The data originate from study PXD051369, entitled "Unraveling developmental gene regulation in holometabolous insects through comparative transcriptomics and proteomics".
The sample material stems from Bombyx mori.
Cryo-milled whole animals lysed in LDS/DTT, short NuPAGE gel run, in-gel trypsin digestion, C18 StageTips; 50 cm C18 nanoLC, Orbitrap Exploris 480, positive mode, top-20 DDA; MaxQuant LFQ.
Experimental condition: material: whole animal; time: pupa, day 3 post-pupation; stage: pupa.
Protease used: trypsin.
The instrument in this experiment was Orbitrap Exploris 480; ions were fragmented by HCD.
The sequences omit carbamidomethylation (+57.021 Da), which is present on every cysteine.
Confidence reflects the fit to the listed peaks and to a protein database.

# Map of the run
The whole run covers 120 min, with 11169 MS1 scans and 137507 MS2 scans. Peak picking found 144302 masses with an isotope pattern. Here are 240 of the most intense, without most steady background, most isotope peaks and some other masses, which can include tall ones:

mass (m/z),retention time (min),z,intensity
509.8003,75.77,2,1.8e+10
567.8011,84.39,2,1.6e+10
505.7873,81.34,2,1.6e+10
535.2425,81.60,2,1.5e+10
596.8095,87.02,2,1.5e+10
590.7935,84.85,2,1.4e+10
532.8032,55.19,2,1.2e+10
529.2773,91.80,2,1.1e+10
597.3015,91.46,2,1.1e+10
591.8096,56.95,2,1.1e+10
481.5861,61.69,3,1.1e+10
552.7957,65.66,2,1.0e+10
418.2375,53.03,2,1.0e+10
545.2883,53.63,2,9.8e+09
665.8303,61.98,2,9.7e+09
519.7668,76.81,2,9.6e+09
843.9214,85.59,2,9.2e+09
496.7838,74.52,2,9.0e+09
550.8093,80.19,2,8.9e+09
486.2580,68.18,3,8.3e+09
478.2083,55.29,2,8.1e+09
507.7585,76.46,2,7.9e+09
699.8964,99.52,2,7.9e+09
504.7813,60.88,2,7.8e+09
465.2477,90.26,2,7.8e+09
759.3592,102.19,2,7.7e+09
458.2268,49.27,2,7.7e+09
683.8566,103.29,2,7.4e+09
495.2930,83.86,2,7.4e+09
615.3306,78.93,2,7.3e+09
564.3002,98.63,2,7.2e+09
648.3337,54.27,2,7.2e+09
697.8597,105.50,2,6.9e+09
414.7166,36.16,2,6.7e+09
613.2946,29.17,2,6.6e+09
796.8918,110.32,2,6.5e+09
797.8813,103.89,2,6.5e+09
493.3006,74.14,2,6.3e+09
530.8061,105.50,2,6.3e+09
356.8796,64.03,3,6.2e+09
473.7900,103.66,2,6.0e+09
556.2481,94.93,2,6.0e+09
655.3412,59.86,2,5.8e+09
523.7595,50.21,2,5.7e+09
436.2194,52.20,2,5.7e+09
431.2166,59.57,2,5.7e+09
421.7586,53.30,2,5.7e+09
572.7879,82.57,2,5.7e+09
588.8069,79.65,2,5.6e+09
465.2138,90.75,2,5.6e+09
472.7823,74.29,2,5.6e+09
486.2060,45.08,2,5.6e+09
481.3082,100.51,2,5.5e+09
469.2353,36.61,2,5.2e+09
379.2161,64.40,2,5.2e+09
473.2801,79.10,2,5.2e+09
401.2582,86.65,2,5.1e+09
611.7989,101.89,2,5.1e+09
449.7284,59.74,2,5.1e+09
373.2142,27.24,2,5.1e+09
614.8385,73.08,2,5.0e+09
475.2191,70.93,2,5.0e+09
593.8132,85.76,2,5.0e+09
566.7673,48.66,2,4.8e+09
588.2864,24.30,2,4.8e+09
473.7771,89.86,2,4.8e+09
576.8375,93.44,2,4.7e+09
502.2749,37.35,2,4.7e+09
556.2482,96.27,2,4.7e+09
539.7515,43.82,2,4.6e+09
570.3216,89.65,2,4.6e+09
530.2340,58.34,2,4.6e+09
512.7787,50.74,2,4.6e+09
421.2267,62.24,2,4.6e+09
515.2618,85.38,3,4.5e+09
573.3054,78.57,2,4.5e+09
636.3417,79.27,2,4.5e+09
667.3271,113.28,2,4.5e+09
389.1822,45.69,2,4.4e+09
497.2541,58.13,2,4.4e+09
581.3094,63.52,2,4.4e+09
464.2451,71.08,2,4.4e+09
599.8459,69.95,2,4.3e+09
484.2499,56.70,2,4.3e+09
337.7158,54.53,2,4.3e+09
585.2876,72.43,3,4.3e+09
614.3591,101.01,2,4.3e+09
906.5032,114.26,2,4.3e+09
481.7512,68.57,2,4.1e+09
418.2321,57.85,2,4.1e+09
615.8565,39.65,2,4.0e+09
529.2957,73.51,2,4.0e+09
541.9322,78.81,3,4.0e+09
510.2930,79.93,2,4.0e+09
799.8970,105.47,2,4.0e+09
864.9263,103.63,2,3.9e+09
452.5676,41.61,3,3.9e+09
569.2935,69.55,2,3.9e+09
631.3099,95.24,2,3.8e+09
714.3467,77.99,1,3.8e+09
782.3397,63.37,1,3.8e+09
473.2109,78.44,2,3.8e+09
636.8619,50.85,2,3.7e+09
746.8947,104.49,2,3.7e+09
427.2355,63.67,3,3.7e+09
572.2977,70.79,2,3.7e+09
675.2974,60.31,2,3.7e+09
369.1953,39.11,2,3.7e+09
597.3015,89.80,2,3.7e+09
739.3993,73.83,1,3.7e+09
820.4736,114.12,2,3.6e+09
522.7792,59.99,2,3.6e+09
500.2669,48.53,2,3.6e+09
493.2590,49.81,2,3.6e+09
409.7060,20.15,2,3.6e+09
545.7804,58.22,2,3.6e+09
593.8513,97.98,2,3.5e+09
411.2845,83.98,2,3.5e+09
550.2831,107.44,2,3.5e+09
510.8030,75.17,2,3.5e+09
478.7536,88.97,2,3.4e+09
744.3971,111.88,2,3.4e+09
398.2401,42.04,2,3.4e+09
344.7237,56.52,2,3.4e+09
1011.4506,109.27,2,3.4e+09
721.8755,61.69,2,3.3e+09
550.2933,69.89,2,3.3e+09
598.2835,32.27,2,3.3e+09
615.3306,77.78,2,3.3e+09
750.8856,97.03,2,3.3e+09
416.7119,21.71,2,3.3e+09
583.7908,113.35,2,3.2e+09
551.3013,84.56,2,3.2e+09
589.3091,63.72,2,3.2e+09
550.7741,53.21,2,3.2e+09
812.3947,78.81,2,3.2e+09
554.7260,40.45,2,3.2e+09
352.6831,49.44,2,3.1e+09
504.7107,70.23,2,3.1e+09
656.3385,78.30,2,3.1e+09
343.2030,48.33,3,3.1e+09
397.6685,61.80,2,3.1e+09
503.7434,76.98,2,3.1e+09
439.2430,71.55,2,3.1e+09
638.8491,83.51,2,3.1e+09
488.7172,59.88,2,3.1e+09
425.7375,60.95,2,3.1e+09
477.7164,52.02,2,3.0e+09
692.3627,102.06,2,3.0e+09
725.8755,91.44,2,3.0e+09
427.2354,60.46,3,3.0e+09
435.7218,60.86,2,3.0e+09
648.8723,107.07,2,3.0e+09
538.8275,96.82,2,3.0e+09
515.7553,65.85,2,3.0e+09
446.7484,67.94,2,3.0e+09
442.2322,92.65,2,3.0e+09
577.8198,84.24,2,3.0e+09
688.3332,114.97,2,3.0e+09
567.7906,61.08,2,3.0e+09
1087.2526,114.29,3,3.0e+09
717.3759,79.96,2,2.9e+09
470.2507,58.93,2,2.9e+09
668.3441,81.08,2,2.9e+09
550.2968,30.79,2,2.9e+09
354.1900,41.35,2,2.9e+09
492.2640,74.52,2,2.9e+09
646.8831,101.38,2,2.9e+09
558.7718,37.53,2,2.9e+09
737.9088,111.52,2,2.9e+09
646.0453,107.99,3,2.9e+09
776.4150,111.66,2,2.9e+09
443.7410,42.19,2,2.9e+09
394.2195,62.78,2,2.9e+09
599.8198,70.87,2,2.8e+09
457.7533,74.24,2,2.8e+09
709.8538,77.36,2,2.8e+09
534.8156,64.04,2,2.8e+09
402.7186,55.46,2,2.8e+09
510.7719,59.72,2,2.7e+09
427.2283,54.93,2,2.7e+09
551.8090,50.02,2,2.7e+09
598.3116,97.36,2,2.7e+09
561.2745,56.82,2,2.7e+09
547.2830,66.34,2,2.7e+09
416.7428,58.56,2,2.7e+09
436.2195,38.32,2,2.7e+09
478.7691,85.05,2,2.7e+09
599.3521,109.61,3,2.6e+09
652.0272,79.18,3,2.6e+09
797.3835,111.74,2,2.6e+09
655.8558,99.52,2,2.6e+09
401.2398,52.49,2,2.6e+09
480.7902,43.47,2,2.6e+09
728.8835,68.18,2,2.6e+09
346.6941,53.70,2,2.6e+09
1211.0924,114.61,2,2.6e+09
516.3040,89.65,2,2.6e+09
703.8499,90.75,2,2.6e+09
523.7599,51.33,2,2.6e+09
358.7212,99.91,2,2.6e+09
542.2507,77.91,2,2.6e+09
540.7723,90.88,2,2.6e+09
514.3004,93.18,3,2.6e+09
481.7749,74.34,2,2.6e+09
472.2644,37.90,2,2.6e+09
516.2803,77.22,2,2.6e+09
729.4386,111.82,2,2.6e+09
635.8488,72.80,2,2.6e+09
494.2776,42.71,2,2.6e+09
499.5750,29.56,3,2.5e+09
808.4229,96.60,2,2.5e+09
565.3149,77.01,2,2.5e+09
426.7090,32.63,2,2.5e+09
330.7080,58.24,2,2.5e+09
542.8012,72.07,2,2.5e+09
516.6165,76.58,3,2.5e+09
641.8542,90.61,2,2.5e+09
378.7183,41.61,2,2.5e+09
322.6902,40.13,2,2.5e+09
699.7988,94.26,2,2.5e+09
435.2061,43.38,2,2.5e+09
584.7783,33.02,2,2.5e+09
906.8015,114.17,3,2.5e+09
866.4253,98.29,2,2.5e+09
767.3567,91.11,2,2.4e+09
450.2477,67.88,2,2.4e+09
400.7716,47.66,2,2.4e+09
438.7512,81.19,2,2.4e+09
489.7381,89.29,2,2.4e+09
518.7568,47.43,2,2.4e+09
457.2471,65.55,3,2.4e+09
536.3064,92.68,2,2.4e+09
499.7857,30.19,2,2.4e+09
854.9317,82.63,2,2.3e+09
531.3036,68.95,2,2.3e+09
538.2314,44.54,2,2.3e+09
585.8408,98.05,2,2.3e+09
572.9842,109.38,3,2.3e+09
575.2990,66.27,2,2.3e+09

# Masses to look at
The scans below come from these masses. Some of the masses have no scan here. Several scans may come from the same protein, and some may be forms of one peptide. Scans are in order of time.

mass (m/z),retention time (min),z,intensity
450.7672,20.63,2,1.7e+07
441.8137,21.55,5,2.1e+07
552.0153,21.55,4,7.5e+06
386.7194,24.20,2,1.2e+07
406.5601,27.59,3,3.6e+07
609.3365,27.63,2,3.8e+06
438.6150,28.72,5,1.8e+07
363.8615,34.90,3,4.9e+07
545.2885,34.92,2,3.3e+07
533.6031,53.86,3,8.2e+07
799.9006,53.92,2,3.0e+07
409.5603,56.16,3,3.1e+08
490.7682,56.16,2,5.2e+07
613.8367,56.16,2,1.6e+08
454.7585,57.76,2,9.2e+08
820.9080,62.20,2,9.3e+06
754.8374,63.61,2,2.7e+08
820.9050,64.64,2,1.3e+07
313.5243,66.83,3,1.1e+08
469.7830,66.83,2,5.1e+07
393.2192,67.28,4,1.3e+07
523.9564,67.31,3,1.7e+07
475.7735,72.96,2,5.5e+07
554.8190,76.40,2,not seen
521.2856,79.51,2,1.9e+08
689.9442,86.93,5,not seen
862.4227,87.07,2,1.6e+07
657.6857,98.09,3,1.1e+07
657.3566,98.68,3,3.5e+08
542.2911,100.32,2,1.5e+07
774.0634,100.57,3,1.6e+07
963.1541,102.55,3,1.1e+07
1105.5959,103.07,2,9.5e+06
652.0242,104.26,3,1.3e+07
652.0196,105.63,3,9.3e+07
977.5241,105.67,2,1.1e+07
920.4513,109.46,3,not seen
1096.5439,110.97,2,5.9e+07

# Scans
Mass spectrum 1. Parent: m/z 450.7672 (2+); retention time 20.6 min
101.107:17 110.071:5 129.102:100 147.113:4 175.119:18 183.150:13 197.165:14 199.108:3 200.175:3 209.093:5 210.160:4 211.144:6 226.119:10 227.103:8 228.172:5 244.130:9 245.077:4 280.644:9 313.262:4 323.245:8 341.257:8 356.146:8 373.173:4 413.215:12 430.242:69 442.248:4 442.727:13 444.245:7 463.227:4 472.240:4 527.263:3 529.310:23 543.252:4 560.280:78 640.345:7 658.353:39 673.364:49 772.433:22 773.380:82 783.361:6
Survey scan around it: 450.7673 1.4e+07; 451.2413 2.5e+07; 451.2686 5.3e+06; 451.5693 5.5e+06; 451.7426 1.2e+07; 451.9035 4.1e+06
Fragment annotation: 175.119 y1 +R, 463.227 y4 +SSN, 560.280 y5 +P, 280.644 y5(2+), 673.364 y6 +L, 772.433 y7 +V, 228.172 b2 +KV, 341.257 b3 +L, 543.252 y5-17, 210.160 b2-18, 211.144 b2-17, 323.245 b3-18, 101.107 a1, 200.175 a2, 313.262 a3
Shortlist:
1. KVLPSSNR, 99%
Probable second peptide in the scan: KDEVPSAR (2+), giving 244.130 b2, 373.173 b3, 430.242 y4, 472.240 b4, 529.310 y5, 658.353 y6, 773.380 y7

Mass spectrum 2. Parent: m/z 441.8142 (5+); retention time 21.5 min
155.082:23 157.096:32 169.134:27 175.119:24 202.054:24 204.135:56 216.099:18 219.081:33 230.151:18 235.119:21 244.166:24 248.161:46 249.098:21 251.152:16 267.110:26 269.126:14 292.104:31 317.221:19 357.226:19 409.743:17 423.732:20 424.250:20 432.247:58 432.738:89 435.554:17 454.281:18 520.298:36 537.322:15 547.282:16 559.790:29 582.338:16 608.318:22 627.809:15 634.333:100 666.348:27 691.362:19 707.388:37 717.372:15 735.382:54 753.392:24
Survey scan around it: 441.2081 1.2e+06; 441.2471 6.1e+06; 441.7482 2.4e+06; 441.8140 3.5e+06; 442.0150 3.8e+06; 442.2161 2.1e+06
Fragment annotation: 204.135 y2 +GK, 317.221 y3 +I, 454.281 y4 +H, 582.338 y5 +Q, 735.382 y6 +H(+15.99), 627.809 y12(2+), 157.096 b2 +GV
Shortlist:
1. GVAM(+15.99)NPVEHPHGGGNH(+15.99)QHIGK, 25%
2. GVAM(+15.99)NPVEHPH(+15.99)GGGNHQHIGK, 5%
3. anything else, 70%
Localization is not certain.

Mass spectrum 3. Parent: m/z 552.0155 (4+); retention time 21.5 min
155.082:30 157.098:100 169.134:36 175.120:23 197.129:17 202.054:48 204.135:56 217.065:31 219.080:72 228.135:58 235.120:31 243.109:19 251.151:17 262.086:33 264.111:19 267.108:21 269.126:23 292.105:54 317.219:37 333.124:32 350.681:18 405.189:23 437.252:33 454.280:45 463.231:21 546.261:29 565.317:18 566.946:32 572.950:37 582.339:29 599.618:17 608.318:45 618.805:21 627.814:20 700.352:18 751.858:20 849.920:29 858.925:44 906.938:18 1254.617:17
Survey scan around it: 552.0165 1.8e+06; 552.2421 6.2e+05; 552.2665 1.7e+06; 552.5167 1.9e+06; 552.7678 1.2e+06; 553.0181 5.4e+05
Fragment annotation: 204.135 y2 +GK, 317.219 y3 +I, 454.280 y4 +H, 582.339 y5 +Q, 1254.617 y12, 627.814 y12(2+), 858.925 y16(2+), 572.950 y16(3+), 157.098 b2 +GV, 228.135 b3 +A, 437.252 y4-17, 565.317 y5-17, 751.858 y14-18(2+), 849.920 y16-18(2+), 906.938 y17-18(2+), 169.134 internal PV-28, 197.129 internal PV, 219.080 internal AM(+15.99), 235.120 internal HP, 251.151 internal HI, 262.086 internal M(+15.99)N, 267.108 internal EH, 333.124 internal AM(+15.99)N, 463.231 internal PVEH
Shortlist:
1. GVAM(+15.99)NPVEHPH(+15.99)GGGNHQHIGK, 15%
2. GVAM(+15.99)NPVEHPHGGGNH(+15.99)QHIGK, 15%
3. GVAM(+15.99)NPVEHP(+15.99)HGGGNHQHIGK, 10%
4. anything else, 60%
Localization is not certain.

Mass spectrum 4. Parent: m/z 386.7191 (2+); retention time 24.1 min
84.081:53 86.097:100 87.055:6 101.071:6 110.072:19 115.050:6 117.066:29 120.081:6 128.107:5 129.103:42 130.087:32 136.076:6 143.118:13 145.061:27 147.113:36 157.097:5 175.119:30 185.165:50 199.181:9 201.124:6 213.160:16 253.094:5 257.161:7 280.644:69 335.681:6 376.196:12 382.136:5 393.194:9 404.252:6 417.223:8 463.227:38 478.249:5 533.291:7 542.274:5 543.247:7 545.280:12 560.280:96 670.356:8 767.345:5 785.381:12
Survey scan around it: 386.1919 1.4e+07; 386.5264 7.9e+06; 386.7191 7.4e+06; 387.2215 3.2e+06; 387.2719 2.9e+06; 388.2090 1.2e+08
Compared with scan 1, this peptide measures about 128.10 Da lighter. Recurring here: that scan's y1, y4, y5 and y5(2+). Shifted by that mass: that scan's b3 to 213.160 (b2 here).
Fragment annotation: 175.119 y1 +R, 376.196 y3 +SN, 463.227 y4 +S, 560.280 y5 +P, 280.644 y5(2+), 213.160 b2 +VL, 542.274 y5-18, 185.165 a2, 86.097 L/I immonium, 87.055 N immonium
Shortlist:
1. VLPSSNR, 90%
Probable second peptide in the scan: SGGGIDHEASVK (3+), giving 145.061 b2, 147.113 y1, 404.252 y4, 533.291 y5, 670.356 y6, 785.381 y7

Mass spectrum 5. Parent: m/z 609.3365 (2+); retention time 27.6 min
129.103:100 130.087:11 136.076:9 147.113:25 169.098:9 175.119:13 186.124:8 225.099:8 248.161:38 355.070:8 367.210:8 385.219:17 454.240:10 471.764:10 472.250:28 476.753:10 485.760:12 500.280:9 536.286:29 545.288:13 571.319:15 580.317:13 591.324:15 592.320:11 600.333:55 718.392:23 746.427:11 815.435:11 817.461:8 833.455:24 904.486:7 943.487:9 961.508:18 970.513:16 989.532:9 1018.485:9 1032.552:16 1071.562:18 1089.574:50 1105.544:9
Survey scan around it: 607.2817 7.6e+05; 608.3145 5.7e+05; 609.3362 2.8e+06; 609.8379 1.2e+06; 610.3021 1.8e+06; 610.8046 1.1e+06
Fragment annotation: 147.113 y1 +K, 248.161 y2 +T, 385.219 y3 +H, 472.250 y4 +S, 571.319 y5 +V, 718.392 y6 +F, 817.461 y7 +V, 904.486 y8 +S, 961.508 y9 +G, 1032.552 y10 +A, 1089.574 y11 +G, 545.288 y11(2+), 186.124 b2 +KG, 500.280 b6, 746.427 b8 +FV, 833.455 b9 +S, 970.513 b10 +H, 485.760 b10(2+), 1071.562 b11 +T, 536.286 b11(2+), 129.103 y1-18, 130.087 y1-17, 367.210 y3-18, 454.240 y4-18, 943.487 y9-18, 169.098 b2-17, 815.435 b9-18, 476.753 b10-18(2+), 600.333 p-18(2+), 225.099 internal SH
Shortlist:
1. KGAGSVFVSHTK, 99%

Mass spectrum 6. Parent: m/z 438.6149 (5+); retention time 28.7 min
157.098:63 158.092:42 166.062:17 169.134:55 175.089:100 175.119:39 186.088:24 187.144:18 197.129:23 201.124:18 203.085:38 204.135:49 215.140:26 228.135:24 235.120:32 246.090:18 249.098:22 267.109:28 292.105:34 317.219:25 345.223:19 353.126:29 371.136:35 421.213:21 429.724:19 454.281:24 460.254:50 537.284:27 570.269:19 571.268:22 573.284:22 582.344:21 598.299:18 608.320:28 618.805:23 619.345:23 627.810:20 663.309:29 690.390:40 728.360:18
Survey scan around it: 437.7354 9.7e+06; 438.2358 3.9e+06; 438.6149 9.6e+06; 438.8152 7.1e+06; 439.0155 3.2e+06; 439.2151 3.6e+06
Fragment annotation: 204.135 y2 +GK, 317.219 y3 +I, 454.281 y4 +H, 582.344 y5 +Q, 627.810 y12(2+), 157.098 b2 +GV, 228.135 b3 +A, 570.269 b6 +MNP
Shortlist:
1. GVAMNPVEHPHGGGNH(+15.99)QHIGK, 10%
2. GVAMNPVEHPH(+15.99)GGGNHQHIGK, 10%
3. GVAMNPVEHP(+15.99)HGGGNHQHIGK, 5%
4. GVAM(+15.99)NPVEHPHGGGNHQHIGK, 5%
5. anything else, 70%
Localization is not certain.

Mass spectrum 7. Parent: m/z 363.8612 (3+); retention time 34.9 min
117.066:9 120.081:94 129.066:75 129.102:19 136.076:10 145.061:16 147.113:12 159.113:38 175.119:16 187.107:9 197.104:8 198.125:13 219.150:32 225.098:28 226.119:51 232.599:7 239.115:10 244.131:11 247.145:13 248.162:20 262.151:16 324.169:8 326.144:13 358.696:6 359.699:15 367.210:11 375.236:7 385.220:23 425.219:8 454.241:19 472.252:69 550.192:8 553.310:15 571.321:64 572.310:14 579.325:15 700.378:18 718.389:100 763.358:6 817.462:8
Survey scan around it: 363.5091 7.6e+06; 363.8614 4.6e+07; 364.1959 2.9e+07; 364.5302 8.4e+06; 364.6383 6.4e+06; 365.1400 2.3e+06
Against scan 5, this peptide measures about 128.10 Da lighter. The peaks in common include scan 5's y1, y2, y3, y4, y5, y6 and y7.
Fragment annotation: 147.113 y1 +K, 248.162 y2 +T, 385.220 y3 +H, 472.252 y4 +S, 571.321 y5 +V, 718.389 y6 +F, 359.699 y6(2+), 817.462 y7 +V, 129.066 b2 +GA, 129.102 y1-18, 367.210 y3-18, 454.241 y4-18, 553.310 y5-18, 700.378 y6-18, 117.066 internal GS-28, 145.061 internal GS, 159.113 internal SV-28, 187.107 internal SV, 197.104 internal SH-28, 219.150 internal VF-28, 225.098 internal SH, 226.119 internal GSV-18, 239.115 internal HT, 244.131 internal GSV, 247.145 internal VF, 324.169 internal VSH, 326.144 internal SHT, 425.219 internal VSHT, 120.081 F immonium
Shortlist:
1. GAGSVFVSHTK, 99%

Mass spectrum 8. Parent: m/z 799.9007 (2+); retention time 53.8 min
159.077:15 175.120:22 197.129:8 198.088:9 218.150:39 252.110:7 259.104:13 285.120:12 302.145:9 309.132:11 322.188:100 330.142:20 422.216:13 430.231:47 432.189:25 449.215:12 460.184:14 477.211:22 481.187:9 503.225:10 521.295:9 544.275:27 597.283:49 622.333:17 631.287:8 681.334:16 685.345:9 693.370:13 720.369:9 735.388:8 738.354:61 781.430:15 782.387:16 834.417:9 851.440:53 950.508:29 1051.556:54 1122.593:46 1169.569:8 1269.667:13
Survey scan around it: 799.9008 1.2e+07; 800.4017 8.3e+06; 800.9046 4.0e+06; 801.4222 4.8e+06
Fragment annotation: 218.150 y2 +AK, 430.231 y4 +PD, 544.275 y5 +N, 681.334 y6 +H, 738.354 y7 +G, 851.440 y8 +I, 950.508 y9 +V, 1051.556 y10 +T, 1122.593 y11 +A, 1269.667 y12 +F, 159.077 b2 +AS, 330.142 b4 +GN, 477.211 b5 +F, 1169.569 b12, 834.417 y8-17, 198.088 b3-18, 460.184 b5-17, 631.287 b7-18, 302.145 a4, 449.215 a5, 252.110 internal HN, 259.104 internal SGN, 309.132 internal GHN, 422.216 internal IGHN
Shortlist:
1. ASGNFATVIGHNPDAK, 99%

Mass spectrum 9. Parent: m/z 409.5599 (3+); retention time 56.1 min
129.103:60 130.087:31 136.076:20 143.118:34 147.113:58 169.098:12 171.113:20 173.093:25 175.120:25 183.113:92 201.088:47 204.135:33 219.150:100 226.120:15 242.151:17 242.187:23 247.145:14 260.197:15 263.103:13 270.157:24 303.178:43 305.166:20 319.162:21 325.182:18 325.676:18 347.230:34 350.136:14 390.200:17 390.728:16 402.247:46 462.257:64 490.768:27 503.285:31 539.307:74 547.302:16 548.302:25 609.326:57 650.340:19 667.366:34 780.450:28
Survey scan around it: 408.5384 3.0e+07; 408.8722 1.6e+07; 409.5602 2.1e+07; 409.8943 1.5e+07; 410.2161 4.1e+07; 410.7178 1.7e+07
Fragment annotation: 175.120 y1 +R, 303.178 y3 +AG, 402.247 y4 +V, 539.307 y5 +H, 270.157 y5(2+), 667.366 y6 +Q, 780.450 y7 +L, 390.728 y7(2+), 490.768 y9(2+) +AE, 247.145 b2 +FV, 650.340 y6-17, 325.676 y6-17(2+), 219.150 a2
Shortlist:
1. FVAELQHVAGR, 99%

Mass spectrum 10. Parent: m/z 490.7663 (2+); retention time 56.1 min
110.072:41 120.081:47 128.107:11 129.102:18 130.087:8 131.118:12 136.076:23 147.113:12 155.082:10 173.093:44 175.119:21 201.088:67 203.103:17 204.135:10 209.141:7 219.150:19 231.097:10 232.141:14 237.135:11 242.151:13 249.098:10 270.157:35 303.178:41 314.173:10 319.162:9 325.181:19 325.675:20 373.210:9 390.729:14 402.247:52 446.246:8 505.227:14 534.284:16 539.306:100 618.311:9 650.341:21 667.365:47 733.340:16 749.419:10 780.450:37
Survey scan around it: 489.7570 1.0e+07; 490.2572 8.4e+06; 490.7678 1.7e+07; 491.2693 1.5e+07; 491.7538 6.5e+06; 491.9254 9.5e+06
Compared with scan 9, the neutral mass is about 246.14 Da lighter. The two peak together, so the shorter may have broken off the longer in the ion source. Shared peaks include scan 9's y1, y3, y4, y5, y5(2+), y6, y7 and y7(2+).
Fragment annotation: 175.119 y1 +R, 232.141 y2 +G, 303.178 y3 +A, 402.247 y4 +V, 539.306 y5 +H, 270.157 y5(2+), 667.365 y6 +Q, 780.450 y7 +L, 390.729 y7(2+), 201.088 b2 +AE, 314.173 b3 +L, 650.341 y6-17, 325.675 y6-17(2+), 446.246 y8-18(2+), 173.093 a2, 209.141 internal HV-28, 237.135 internal HV, 242.151 internal LQ, 110.072 H immonium
Shortlist:
1. AELQHVAGR, 99%

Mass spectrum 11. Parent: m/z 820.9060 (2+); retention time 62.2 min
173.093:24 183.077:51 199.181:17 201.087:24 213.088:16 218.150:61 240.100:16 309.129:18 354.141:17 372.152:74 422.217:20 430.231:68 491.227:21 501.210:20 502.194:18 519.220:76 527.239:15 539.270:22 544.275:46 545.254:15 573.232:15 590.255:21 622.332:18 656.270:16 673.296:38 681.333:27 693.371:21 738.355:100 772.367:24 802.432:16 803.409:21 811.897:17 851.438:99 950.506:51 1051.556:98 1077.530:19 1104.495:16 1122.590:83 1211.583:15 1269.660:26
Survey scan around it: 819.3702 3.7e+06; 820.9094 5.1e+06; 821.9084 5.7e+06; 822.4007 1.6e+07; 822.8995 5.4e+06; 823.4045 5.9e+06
Against scan 8, this peptide measures about 42.01 Da heavier. Shared peaks include that scan's y5, y6, y7, y8, y9, y10, y11 and y12. Moved by the same mass: scan 8's b2 to 201.087, b4 to 372.152, b5 to 519.220, b12 to 1211.583.
Fragment annotation: 218.150 y2 +AK, 430.231 y4 +PD, 544.275 y5 +N, 681.333 y6 +H, 738.355 y7 +G, 851.438 y8 +I, 950.506 y9 +V, 1051.556 y10 +T, 1122.590 y11 +A, 1269.660 y12 +F, 201.087 b2 +(+42.01)-AS, 372.152 b4 +GN, 519.220 b5 +F, 590.255 b6 +A, 1211.583 b12, 183.077 b2-18, 240.100 b3-18, 354.141 b4-18, 501.210 b5-18, 502.194 b5-17, 573.232 b6-17, 673.296 b7-18, 772.367 b8-18, 173.093 a2, 491.227 a5, 811.897 p-18(2+), 213.088 internal PD, 309.129 internal GHN, 422.217 internal IGHN
Shortlist:
1. (+42.01)-ASGNFATVIGHNPDAK, 80%
2. anything else, 20%

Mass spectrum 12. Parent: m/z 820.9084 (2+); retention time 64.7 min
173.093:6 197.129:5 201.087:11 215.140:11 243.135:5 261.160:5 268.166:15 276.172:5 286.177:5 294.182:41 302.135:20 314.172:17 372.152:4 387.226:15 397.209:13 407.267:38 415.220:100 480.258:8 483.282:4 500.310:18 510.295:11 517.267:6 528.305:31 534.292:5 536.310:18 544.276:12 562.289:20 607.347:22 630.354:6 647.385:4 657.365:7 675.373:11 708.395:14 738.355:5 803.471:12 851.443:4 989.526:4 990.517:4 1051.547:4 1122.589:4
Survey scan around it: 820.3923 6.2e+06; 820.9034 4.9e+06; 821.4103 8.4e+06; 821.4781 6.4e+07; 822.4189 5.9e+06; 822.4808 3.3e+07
Fragment annotation: 544.276 y5, 738.355 y7 +GH, 851.443 y8 +I, 1051.547 y10 +TV, 1122.589 y11 +A, 201.087 b2 +(+42.01)-AS, 372.152 b4 +GN, 517.267 y10-18(2+), 173.093 a2
Shortlist:
1. (+42.01)-ASGNFATVIGHNPDAK, 35%
2. anything else, 65%

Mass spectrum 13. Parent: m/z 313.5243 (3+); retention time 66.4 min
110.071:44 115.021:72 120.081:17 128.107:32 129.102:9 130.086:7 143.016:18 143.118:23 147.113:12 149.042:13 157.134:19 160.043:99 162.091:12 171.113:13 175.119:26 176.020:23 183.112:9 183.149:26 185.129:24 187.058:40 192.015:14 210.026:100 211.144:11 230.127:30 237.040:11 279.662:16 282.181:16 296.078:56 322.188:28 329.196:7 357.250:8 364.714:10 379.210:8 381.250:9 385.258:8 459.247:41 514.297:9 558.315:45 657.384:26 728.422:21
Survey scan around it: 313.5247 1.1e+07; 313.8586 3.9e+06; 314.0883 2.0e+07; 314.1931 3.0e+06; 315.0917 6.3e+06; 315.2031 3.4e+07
Fragment annotation: 175.119 y1 +R, 322.188 y2 +F, 459.247 y3 +H, 230.127 y3(2+), 558.315 y4 +V, 279.662 y4(2+), 657.384 y5 +V, 329.196 y5(2+), 728.422 y6 +A, 364.714 y6(2+), 211.144 b2 +PL, 282.181 b3 +A, 381.250 b4 +V, 183.149 a2, 110.071 H immonium, 120.081 F immonium
Shortlist:
1. PLAVVHFR, 99%

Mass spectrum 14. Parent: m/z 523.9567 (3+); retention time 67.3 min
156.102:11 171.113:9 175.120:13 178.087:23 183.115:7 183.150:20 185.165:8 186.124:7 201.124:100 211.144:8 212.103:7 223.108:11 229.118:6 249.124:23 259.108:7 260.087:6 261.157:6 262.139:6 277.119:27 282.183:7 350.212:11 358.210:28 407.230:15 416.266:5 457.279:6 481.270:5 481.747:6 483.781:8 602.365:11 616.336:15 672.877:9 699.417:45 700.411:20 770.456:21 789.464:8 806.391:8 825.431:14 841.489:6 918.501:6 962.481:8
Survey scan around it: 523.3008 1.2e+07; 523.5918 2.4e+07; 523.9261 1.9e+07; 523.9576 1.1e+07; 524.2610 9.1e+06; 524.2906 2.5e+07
Fragment annotation: 407.230 y3 +PYK, 825.431 y6 +FRD, 962.481 y7 +H, 481.747 y7(2+), 616.336 y10(2+) +AVV, 672.877 y11(2+) +L, 481.270 y12(3+) +P
Shortlist:
1. GAPLAVVHFRDPYK, 90%

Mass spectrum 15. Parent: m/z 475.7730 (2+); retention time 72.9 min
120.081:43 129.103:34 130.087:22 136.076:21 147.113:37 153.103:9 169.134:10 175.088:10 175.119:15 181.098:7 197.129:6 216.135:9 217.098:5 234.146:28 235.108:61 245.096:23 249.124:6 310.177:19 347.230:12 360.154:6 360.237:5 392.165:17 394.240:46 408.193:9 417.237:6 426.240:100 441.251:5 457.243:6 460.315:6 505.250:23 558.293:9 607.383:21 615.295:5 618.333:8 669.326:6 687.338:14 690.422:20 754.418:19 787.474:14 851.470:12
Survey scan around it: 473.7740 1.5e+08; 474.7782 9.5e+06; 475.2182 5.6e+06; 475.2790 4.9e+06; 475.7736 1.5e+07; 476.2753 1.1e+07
Fragment annotation: 147.113 y1 +K, 234.146 y2 +S, 347.230 y3 +I, 460.315 y4 +I, 607.383 y5 +F, 754.418 y6 +M(+15.99), 851.470 y7 +P, 426.240 y7(2+), 197.129 b2 +VP, 129.103 y1-18, 130.087 y1-17, 216.135 y2-18, 690.422 y6-64, 787.474 y7-64, 394.240 y7-64(2+), 417.237 y7-18(2+), 169.134 a2, 245.096 internal PM(+15.99), 392.165 internal PM(+15.99)F, 408.193 internal M(+15.99)FI, 505.250 internal PM(+15.99)FI, 618.333 internal PM(+15.99)FII, 120.081 F immonium
Shortlist:
1. VPM(+15.99)FIISK, 99%

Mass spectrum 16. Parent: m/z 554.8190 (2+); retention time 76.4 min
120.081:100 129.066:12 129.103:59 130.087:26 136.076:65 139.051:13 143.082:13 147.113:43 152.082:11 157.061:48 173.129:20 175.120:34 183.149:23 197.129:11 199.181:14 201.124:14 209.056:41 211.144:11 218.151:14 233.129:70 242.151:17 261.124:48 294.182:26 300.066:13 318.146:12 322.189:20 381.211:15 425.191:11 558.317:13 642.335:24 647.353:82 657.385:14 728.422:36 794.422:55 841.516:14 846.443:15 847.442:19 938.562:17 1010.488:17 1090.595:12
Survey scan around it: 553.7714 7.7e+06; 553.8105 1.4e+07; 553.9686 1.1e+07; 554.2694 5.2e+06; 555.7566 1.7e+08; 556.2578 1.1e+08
Compared with scan 13, the neutral mass is about 170.07 Da heavier. Recurring here: scan 13's y1, y2, y4, y5 and y6. Moved by the same mass: scan 13's b2 to 381.211 (b4 here).
Fragment annotation: 175.120 y1 +R, 322.189 y2 +F, 558.317 y4 +VH, 657.385 y5 +V, 728.422 y6 +A, 841.516 y7 +L, 938.562 y8 +P, 381.211 b4, 143.082 a2, 120.081 F immonium
Shortlist:
1. (+42.01)-GAPLAVVHFR, 80%
2. anything else, 20%

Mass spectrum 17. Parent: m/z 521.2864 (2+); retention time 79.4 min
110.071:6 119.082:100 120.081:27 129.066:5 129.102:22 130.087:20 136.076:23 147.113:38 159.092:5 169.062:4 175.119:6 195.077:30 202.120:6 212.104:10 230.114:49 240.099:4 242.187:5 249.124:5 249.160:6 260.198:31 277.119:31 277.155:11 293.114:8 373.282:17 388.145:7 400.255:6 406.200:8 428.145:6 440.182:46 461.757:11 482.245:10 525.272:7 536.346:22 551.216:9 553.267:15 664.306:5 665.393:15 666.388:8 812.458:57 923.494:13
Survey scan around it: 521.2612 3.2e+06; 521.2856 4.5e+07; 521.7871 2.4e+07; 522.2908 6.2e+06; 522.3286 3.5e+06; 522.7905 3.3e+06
Fragment annotation: 147.113 y1 +K, 260.198 y2 +L, 373.282 y3 +L, 536.346 y4 +Y, 665.393 y5 +E, 812.458 y6 +F, 230.114 b2 +TQ, 129.102 y1-18, 130.087 y1-17, 242.187 y2-18, 923.494 y7-17, 461.757 y7-18(2+), 212.104 b2-18, 202.120 a2, 249.124 internal FE-28, 249.160 internal YL-28, 277.119 internal FE, 277.155 internal YL, 293.114 internal EY, 406.200 internal EYL, 440.182 internal FEY, 553.267 internal FEYL, 120.081 F immonium, 136.076 Y immonium
Shortlist:
1. TQFEYLLK, 99%

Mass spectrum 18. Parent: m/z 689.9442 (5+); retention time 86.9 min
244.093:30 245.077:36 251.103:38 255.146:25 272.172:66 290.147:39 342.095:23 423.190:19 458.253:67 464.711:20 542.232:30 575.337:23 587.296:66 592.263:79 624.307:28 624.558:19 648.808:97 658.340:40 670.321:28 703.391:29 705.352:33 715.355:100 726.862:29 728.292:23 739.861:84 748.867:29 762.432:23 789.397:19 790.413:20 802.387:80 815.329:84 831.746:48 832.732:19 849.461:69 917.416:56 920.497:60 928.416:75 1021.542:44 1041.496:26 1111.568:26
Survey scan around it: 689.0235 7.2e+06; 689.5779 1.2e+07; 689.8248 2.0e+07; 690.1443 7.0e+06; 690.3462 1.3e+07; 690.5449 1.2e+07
Fragment annotation: 290.147 y2 +DR, 542.232 y4 +HD, 728.292 y6 +AD, 815.329 y7 +S, 928.416 y8 +L, 464.711 y8(2+), 1041.496 y9 +I, 831.746 y22(3+), 251.103 b2 +YS, 703.391 internal PLHNIQ
Shortlist:
1. YSPLHNIQPPSENRPEYPATLILSADHDDR, 90%
Probable second peptide in the scan: AEVYSHVHMELISVDQDSGAEWPR (4+), giving 272.172 y2, 458.253 y3, 587.296 y4, 715.355 y6, 802.387 y7, 917.416 y8

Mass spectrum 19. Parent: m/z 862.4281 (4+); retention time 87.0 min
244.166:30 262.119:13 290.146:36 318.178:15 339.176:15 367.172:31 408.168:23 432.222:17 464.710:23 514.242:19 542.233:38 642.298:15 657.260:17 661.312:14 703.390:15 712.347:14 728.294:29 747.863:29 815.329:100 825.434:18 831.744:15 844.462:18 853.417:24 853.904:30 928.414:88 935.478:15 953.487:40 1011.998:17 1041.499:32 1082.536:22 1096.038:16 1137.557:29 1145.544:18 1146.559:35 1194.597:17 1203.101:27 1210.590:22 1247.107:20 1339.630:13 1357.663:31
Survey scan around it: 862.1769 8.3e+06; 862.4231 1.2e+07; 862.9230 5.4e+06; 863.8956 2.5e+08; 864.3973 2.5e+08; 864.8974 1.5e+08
Fragment annotation: 290.146 y2 +DR, 542.233 y4 +HD, 657.260 y5 +D, 728.294 y6 +A, 815.329 y7 +S, 408.168 y7(2+), 928.414 y8 +L, 464.710 y8(2+), 1041.499 y9 +I, 1247.107 y22(2+), 831.744 y22(3+), 712.347 b6, 825.434 b7 +I, 953.487 b8 +Q, 1011.998 b17(2+), 1096.038 b19(2+) +PA, 1146.559 b20(2+) +T, 1203.101 b21(2+) +L, 1137.557 y10-17, 935.478 b8-18, 1194.597 b21-17(2+), 703.390 internal PLHNIQ
Shortlist:
1. YSPLHNIQPPSENRPEYPATLILSADHDDR selected as M+1, 90%

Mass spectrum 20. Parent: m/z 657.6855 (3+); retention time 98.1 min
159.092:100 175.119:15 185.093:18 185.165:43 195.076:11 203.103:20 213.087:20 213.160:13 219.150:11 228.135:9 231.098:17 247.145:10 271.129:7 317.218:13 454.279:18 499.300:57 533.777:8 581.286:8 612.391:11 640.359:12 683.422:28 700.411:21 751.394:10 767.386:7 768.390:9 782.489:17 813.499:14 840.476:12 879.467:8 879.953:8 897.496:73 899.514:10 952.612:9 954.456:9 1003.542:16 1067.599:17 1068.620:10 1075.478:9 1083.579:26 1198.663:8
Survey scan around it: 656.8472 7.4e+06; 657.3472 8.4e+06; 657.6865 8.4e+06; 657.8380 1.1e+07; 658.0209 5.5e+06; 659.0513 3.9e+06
Fragment annotation: 175.119 y1 +R, 499.300 y4 +PNI, 612.391 y5 +I, 683.422 y6 +A, 782.489 y7 +V, 1198.663 y11, 213.160 b2 +LV, 1075.478 b9, 954.456 b8-64, 185.165 a2
Shortlist:
1. LVFM(+15.99)QHMN(+0.98)GIVAIPNIR selected as M+1, 90%

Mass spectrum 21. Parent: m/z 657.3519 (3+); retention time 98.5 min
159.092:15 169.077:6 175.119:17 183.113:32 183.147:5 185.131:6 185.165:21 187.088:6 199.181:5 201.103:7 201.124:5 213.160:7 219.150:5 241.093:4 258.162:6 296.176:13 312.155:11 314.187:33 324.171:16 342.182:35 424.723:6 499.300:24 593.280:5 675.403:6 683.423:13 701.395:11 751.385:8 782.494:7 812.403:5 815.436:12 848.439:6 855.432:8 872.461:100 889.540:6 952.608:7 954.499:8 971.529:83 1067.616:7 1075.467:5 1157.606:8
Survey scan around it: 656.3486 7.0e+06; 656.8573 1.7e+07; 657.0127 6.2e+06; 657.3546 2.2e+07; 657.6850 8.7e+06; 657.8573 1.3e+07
Fragment annotation: 175.119 y1 +R, 499.300 y4 +PNI, 683.423 y6 +AI, 782.494 y7 +V, 952.608 y9 +GI, 1067.616 y10 +N(+0.98), 213.160 b2 +LV, 1075.467 b9, 185.165 a2
Shortlist:
1. LVFM(+15.99)QHMN(+0.98)GIVAIPNIR, 50%
2. LVFMQHM(+15.99)N(+0.98)GIVAIPNIR, 45%
Localization is not certain.

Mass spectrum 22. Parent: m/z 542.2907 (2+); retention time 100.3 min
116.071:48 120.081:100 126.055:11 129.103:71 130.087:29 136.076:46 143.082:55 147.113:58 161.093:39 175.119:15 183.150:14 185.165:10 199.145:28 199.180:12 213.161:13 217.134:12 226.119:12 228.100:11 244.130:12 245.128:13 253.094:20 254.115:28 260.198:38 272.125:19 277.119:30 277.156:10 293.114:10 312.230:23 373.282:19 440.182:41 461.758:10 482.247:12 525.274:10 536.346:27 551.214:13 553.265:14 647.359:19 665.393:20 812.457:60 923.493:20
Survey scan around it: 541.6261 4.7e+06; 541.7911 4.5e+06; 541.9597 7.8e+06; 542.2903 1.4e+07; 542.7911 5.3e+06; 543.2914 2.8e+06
Against scan 17, this peptide measures about 42.01 Da heavier. The peaks in common include that scan's y1, y2, y3, y4, y5 and y6. Moved by the same mass: that scan's b2 to 272.125.
Fragment annotation: 147.113 y1 +K, 260.198 y2 +L, 373.282 y3 +L, 536.346 y4 +Y, 665.393 y5 +E, 812.457 y6 +F, 272.125 b2 +(+42.01)-TQ, 129.103 y1-18, 130.087 y1-17, 923.493 y7-17, 461.758 y7-18(2+), 254.115 b2-18, 116.071 a1, 244.130 a2, 277.119 internal FE, 277.156 internal YL, 293.114 internal EY, 440.182 internal FEY, 553.265 internal FEYL, 120.081 F immonium, 136.076 Y immonium
Shortlist:
1. (+42.01)-TQFEYLLK, 90%

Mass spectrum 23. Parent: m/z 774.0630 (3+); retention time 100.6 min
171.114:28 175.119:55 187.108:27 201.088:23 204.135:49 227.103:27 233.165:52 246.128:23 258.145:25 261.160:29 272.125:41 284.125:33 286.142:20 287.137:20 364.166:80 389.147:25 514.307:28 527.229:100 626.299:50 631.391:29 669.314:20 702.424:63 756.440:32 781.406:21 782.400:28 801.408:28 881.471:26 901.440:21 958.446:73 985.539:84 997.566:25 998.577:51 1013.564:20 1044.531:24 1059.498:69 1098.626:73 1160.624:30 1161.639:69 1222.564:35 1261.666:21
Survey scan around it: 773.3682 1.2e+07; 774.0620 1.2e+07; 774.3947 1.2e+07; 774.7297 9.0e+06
Fragment annotation: 204.135 y2 +GK, 364.166 y3 +C, 527.229 y4 +Y, 626.299 y5 +V, 901.440 y7 +QF, 958.446 y8 +G, 1059.498 y9 +T, 1222.564 y10 +Y, 258.145 b2 +KE, 631.391 b5 +LFI, 702.424 b6 +A, 985.539 b9 +PEG, 1098.626 b10 +L, 187.108 y2-17, 171.114 internal GL, 227.103 internal PE, 233.165 internal LF-28, 261.160 internal LF, 284.125 internal PEG, 287.137 internal TGQ
Shortlist:
1. KELFIAPEGLYTGQFVYCGK, 99%

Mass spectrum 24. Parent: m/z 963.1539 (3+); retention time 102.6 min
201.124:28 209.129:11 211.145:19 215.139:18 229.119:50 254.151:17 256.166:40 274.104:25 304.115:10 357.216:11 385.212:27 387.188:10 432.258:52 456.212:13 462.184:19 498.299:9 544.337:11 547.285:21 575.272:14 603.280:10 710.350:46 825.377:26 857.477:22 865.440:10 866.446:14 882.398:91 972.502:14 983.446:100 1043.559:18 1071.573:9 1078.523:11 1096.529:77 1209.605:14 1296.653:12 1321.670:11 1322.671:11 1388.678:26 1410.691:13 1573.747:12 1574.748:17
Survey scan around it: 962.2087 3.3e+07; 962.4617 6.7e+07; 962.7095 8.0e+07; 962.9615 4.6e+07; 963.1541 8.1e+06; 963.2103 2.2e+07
Fragment annotation: 1388.678 y12, 1043.559 b10, 387.188 y3-18, 1573.747 y14-17, 1574.748 y14-17 13C
Shortlist:
1. KATLEVGNVMPVGAMPEGTIVCNLEEK selected as M+1, 35%
2. VFRNTNTNESKQNTHNADVM(+15.99)KPLGR, 5%
3. anything else, 60%
The fragments do not clearly separate these candidates.

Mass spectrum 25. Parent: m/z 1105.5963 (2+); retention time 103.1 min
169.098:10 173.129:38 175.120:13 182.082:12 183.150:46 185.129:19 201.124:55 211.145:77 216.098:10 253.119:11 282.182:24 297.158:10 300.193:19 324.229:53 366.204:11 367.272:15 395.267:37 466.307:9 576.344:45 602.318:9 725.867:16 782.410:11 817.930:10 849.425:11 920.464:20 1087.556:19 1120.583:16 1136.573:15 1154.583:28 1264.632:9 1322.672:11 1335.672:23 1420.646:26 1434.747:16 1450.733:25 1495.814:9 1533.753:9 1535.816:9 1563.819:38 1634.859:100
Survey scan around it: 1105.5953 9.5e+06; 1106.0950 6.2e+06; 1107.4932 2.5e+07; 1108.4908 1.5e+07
Fragment annotation: nothing assigned
Shortlist: not identified

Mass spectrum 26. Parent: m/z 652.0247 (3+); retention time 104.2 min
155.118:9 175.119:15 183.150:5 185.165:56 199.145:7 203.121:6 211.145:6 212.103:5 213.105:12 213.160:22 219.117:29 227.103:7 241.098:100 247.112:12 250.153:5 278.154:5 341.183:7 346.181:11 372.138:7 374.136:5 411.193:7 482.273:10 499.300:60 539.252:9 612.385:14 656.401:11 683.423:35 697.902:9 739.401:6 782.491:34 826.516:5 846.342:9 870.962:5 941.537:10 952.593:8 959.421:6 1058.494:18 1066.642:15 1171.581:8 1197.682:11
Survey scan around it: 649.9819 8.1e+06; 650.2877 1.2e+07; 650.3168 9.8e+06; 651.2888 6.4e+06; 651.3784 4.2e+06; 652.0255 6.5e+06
Fragment annotation: 175.119 y1 +R, 499.300 y4 +PNI, 250.153 y4(2+), 612.385 y5 +I, 683.423 y6 +A, 782.491 y7 +V, 952.593 y9 +GI, 1066.642 y10 +N, 1197.682 y11 +M, 870.962 y15(2+), 213.160 b2 +LV, 1058.494 b9, 1171.581 b10 +I, 482.273 y4-17, 185.165 a2, 183.150 internal IP-28, 211.145 internal IP, 212.103 internal PN
Shortlist:
1. LVFMQHMNGIVAIPNIR selected as M+1, 99%

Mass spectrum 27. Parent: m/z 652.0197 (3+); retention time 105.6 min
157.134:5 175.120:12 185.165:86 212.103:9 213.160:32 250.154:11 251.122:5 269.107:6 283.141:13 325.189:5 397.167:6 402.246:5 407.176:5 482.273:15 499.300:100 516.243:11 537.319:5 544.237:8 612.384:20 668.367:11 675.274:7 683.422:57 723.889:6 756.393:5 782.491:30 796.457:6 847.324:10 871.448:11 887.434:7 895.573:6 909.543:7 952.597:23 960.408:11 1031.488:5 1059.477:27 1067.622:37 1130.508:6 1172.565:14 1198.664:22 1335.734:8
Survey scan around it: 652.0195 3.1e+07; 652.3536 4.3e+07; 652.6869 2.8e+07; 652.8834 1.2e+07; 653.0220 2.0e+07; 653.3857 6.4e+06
Fragment annotation: 175.120 y1 +R, 402.246 y3 +NI, 499.300 y4 +P, 250.154 y4(2+), 612.384 y5 +I, 683.422 y6 +A, 782.491 y7 +V, 895.573 y8 +I, 952.597 y9 +G, 1067.622 y10 +N(+0.98), 1198.664 y11 +M, 1335.734 y12 +H, 668.367 y12(2+), 871.448 y15(2+) +FMQ, 213.160 b2 +LV, 756.393 b6, 887.434 b7 +M, 1059.477 b9 +N(+0.98)G, 1172.565 b10 +I, 482.273 y4-17, 723.889 y13-17(2+), 185.165 a2, 1031.488 a9, 212.103 internal PN, 269.107 internal HM, 325.189 internal IPN, 397.167 internal MQH, 407.176 internal FMQ, 544.237 internal FMQH
Shortlist:
1. LVFMQHMN(+0.98)GIVAIPNIR, 99%

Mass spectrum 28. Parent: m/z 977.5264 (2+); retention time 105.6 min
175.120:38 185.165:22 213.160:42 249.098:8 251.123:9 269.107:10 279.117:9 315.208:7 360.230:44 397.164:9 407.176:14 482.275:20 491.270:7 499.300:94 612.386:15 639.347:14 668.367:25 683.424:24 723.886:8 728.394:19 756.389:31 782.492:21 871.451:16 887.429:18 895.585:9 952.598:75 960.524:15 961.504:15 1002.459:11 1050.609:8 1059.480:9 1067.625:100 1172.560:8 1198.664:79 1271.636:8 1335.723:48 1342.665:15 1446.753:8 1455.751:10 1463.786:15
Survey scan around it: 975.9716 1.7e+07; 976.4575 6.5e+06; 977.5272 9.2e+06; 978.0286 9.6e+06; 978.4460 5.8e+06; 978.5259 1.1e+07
Same neutral mass as scan 27, at another charge and at about the same time. Recurring here: that scan's y6, y7, y9, y10, y11, y12, y12(2+) and y15(2+).
Fragment annotation: 175.120 y1 +R, 499.300 y4 +PNI, 612.386 y5 +I, 683.424 y6 +A, 782.492 y7 +V, 952.598 y9 +GI, 1067.625 y10 +N(+0.98), 1198.664 y11 +M, 1335.723 y12 +H, 668.367 y12(2+), 1463.786 y13 +Q, 871.451 y15(2+) +FM, 213.160 b2 +LV, 360.230 b3 +F, 491.270 b4 +M, 756.389 b6 +QH, 887.429 b7 +M, 1002.459 b8 +N(+0.98), 1059.480 b9 +G, 1172.560 b10 +I, 1271.636 b11 +V, 1342.665 b12 +A, 1455.751 b13 +I, 482.275 y4-17, 1446.753 y13-17, 723.886 y13-17(2+), 185.165 a2, 728.394 a6, 251.123 internal FM-28, 269.107 internal HM, 279.117 internal FM, 397.164 internal MQH, 407.176 internal FMQ
Shortlist:
1. LVFMQHMN(+0.98)GIVAIPNIR, 99%

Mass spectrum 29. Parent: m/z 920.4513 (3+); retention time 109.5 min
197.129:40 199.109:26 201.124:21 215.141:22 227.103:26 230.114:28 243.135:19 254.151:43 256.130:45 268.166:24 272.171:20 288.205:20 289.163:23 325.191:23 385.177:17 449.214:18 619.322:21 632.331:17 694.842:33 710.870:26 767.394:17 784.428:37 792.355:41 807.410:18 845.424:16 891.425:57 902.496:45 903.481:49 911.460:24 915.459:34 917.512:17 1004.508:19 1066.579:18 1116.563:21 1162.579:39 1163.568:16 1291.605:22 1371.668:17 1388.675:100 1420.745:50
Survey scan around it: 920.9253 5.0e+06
Fragment annotation: 632.331 y5, 792.355 y6 +C, 891.425 y7 +V, 1004.508 y8 +I, 1162.579 y10 +GT, 1291.605 y11 +E, 1388.675 y12 +P, 694.842 y12(2+), 784.428 b8, 915.459 b9 +M, 1163.568 y22-18(2+), 268.166 b3-18, 767.394 b8-17, 197.129 internal PV, 199.109 internal PE-28, 215.141 internal TL, 227.103 internal PE, 243.135 internal LE, 254.151 internal PVG
Shortlist:
1. ATLEVGNVMPVGAMPEGTIVCNLEEK selected as M+1, 35%
2. anything else, 65%

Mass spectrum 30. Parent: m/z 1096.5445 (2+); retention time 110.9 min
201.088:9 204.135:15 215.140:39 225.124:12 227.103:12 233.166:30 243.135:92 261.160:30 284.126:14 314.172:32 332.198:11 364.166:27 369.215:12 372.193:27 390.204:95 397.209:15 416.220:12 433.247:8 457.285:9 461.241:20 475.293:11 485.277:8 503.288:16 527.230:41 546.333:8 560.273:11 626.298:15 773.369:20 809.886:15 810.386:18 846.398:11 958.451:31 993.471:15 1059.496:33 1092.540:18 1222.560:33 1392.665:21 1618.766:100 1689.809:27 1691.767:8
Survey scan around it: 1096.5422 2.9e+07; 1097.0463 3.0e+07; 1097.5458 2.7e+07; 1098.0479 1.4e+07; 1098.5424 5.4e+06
Compared with scan 23, the neutral mass is about 128.09 Da lighter. The peaks in common include that scan's y2, y3, y4, y5, y8, y9 and y10. Shifted by that mass: that scan's b5 to 503.288 (b4 here).
Fragment annotation: 204.135 y2 +GK, 364.166 y3 +C, 527.230 y4 +Y, 626.298 y5 +V, 773.369 y6 +F, 958.451 y8 +GQ, 1059.496 y9 +T, 1222.560 y10 +Y, 1392.665 y12 +GL, 1618.766 y14 +PE, 809.886 y14(2+), 1689.809 y15 +A, 243.135 b2 +EL, 390.204 b3 +F, 503.288 b4 +I, 225.124 b2-18, 372.193 b3-18, 485.277 b4-18, 215.140 a2, 475.293 a4, 227.103 internal PE, 233.166 internal LF-28, 261.160 internal LF, 284.126 internal PEG, 332.198 internal FIA, 397.209 internal PEGL, 560.273 internal PEGLY, 810.386 y14(2+) 13C
Shortlist:
1. ELFIAPEGLYTGQFVYCGK, 99%

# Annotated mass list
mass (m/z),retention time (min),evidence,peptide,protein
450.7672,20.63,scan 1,KVLPSSNR,RpL8
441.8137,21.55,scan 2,GVAM(+15.99)NPVEHPHGGGNH(+15.99)QHIGK (only a guess),"RpL8, if the peptide is right"
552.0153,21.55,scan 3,GVAM(+15.99)NPVEHPH(+15.99)GGGNHQHIGK (only a guess),"RpL8, if the peptide is right"
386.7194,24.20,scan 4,VLPSSNR,RpL8
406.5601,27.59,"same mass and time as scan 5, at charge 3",KGAGSVFVSHTK,RpL8
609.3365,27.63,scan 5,KGAGSVFVSHTK,RpL8
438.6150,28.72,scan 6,GVAMNPVEHPHGGGNH(+15.99)QHIGK (only a guess),"RpL8, if the peptide is right"
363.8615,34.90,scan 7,GAGSVFVSHTK,RpL8
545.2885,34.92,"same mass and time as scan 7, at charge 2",GAGSVFVSHTK,RpL8
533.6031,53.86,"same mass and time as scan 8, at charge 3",ASGNFATVIGHNPDAK,RpL8
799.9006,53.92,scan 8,ASGNFATVIGHNPDAK,RpL8
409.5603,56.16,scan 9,FVAELQHVAGR,Prolyl endopeptidase (A0A8R2LWT0)
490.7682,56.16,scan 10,AELQHVAGR,Prolyl endopeptidase (A0A8R2LWT0)
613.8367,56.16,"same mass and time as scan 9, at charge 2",FVAELQHVAGR,Prolyl endopeptidase (A0A8R2LWT0)
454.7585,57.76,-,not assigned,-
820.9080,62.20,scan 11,(+42.01)-ASGNFATVIGHNPDAK (uncertain),"RpL8, if the peptide is right"
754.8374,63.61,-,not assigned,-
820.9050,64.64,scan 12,(+42.01)-ASGNFATVIGHNPDAK (only a guess),"RpL8, if the peptide is right"
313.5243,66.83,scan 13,PLAVVHFR,RpL8
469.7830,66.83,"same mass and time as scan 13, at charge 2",PLAVVHFR,RpL8
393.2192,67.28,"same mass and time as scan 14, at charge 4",GAPLAVVHFRDPYK,RpL8
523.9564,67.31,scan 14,GAPLAVVHFRDPYK,RpL8
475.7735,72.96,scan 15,VPM(+15.99)FIISK,Prolyl endopeptidase (A0A8R2LWT0)
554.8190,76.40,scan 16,(+42.01)-GAPLAVVHFR (uncertain),"RpL8, if the peptide is right"
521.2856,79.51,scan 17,TQFEYLLK,Prolyl endopeptidase (A0A8R2LWT0)
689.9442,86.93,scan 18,YSPLHNIQPPSENRPEYPATLILSADHDDR,Prolyl endopeptidase (A0A8R2LWT0)
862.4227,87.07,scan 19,YSPLHNIQPPSENRPEYPATLILSADHDDR selected as M+1,Prolyl endopeptidase (A0A8R2LWT0)
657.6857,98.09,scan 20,LVFM(+15.99)QHMN(+0.98)GIVAIPNIR selected as M+1,Prolyl endopeptidase (A0A8R2LWT0)
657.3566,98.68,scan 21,LVFM(+15.99)QHMN(+0.98)GIVAIPNIR (site uncertain),Prolyl endopeptidase (A0A8R2LWT0)
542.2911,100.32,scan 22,(+42.01)-TQFEYLLK,Prolyl endopeptidase (A0A8R2LWT0)
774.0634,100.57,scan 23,KELFIAPEGLYTGQFVYCGK,RpL8
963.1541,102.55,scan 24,KATLEVGNVMPVGAMPEGTIVCNLEEK selected as M+1 (only a guess),"RpL8, if the peptide is right"
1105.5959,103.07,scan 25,not assigned,-
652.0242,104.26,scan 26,LVFMQHMNGIVAIPNIR selected as M+1,Prolyl endopeptidase (A0A8R2LWT0)
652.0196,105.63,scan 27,LVFMQHMN(+0.98)GIVAIPNIR,Prolyl endopeptidase (A0A8R2LWT0)
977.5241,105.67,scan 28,LVFMQHMN(+0.98)GIVAIPNIR,Prolyl endopeptidase (A0A8R2LWT0)
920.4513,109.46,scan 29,ATLEVGNVMPVGAMPEGTIVCNLEEK selected as M+1 (only a guess),"RpL8, if the peptide is right"
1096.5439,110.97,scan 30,ELFIAPEGLYTGQFVYCGK,RpL8

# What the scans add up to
- Scans 1, 4, 5, 7, 8, 13, 14, 23 and 30: 9 peptides of Large ribosomal subunit protein uL2 (RpL8, Q5UAT2). These scans cover residues 10-21, 55-68, 73-92, 129-144 and 156-163 of its 257 residues. Scans 2, 3, 6, 11, 12, 16, 24 and 29 may belong here too.
- Scans 9, 10, 15, 17, 18, 19, 20, 21, 22, 26, 27 and 28: 6 peptides of Prolyl endopeptidase (A0A8R2LWT0). These scans cover residues 506-513, 545-561, 662-699 and 708-718 of its 766 residues.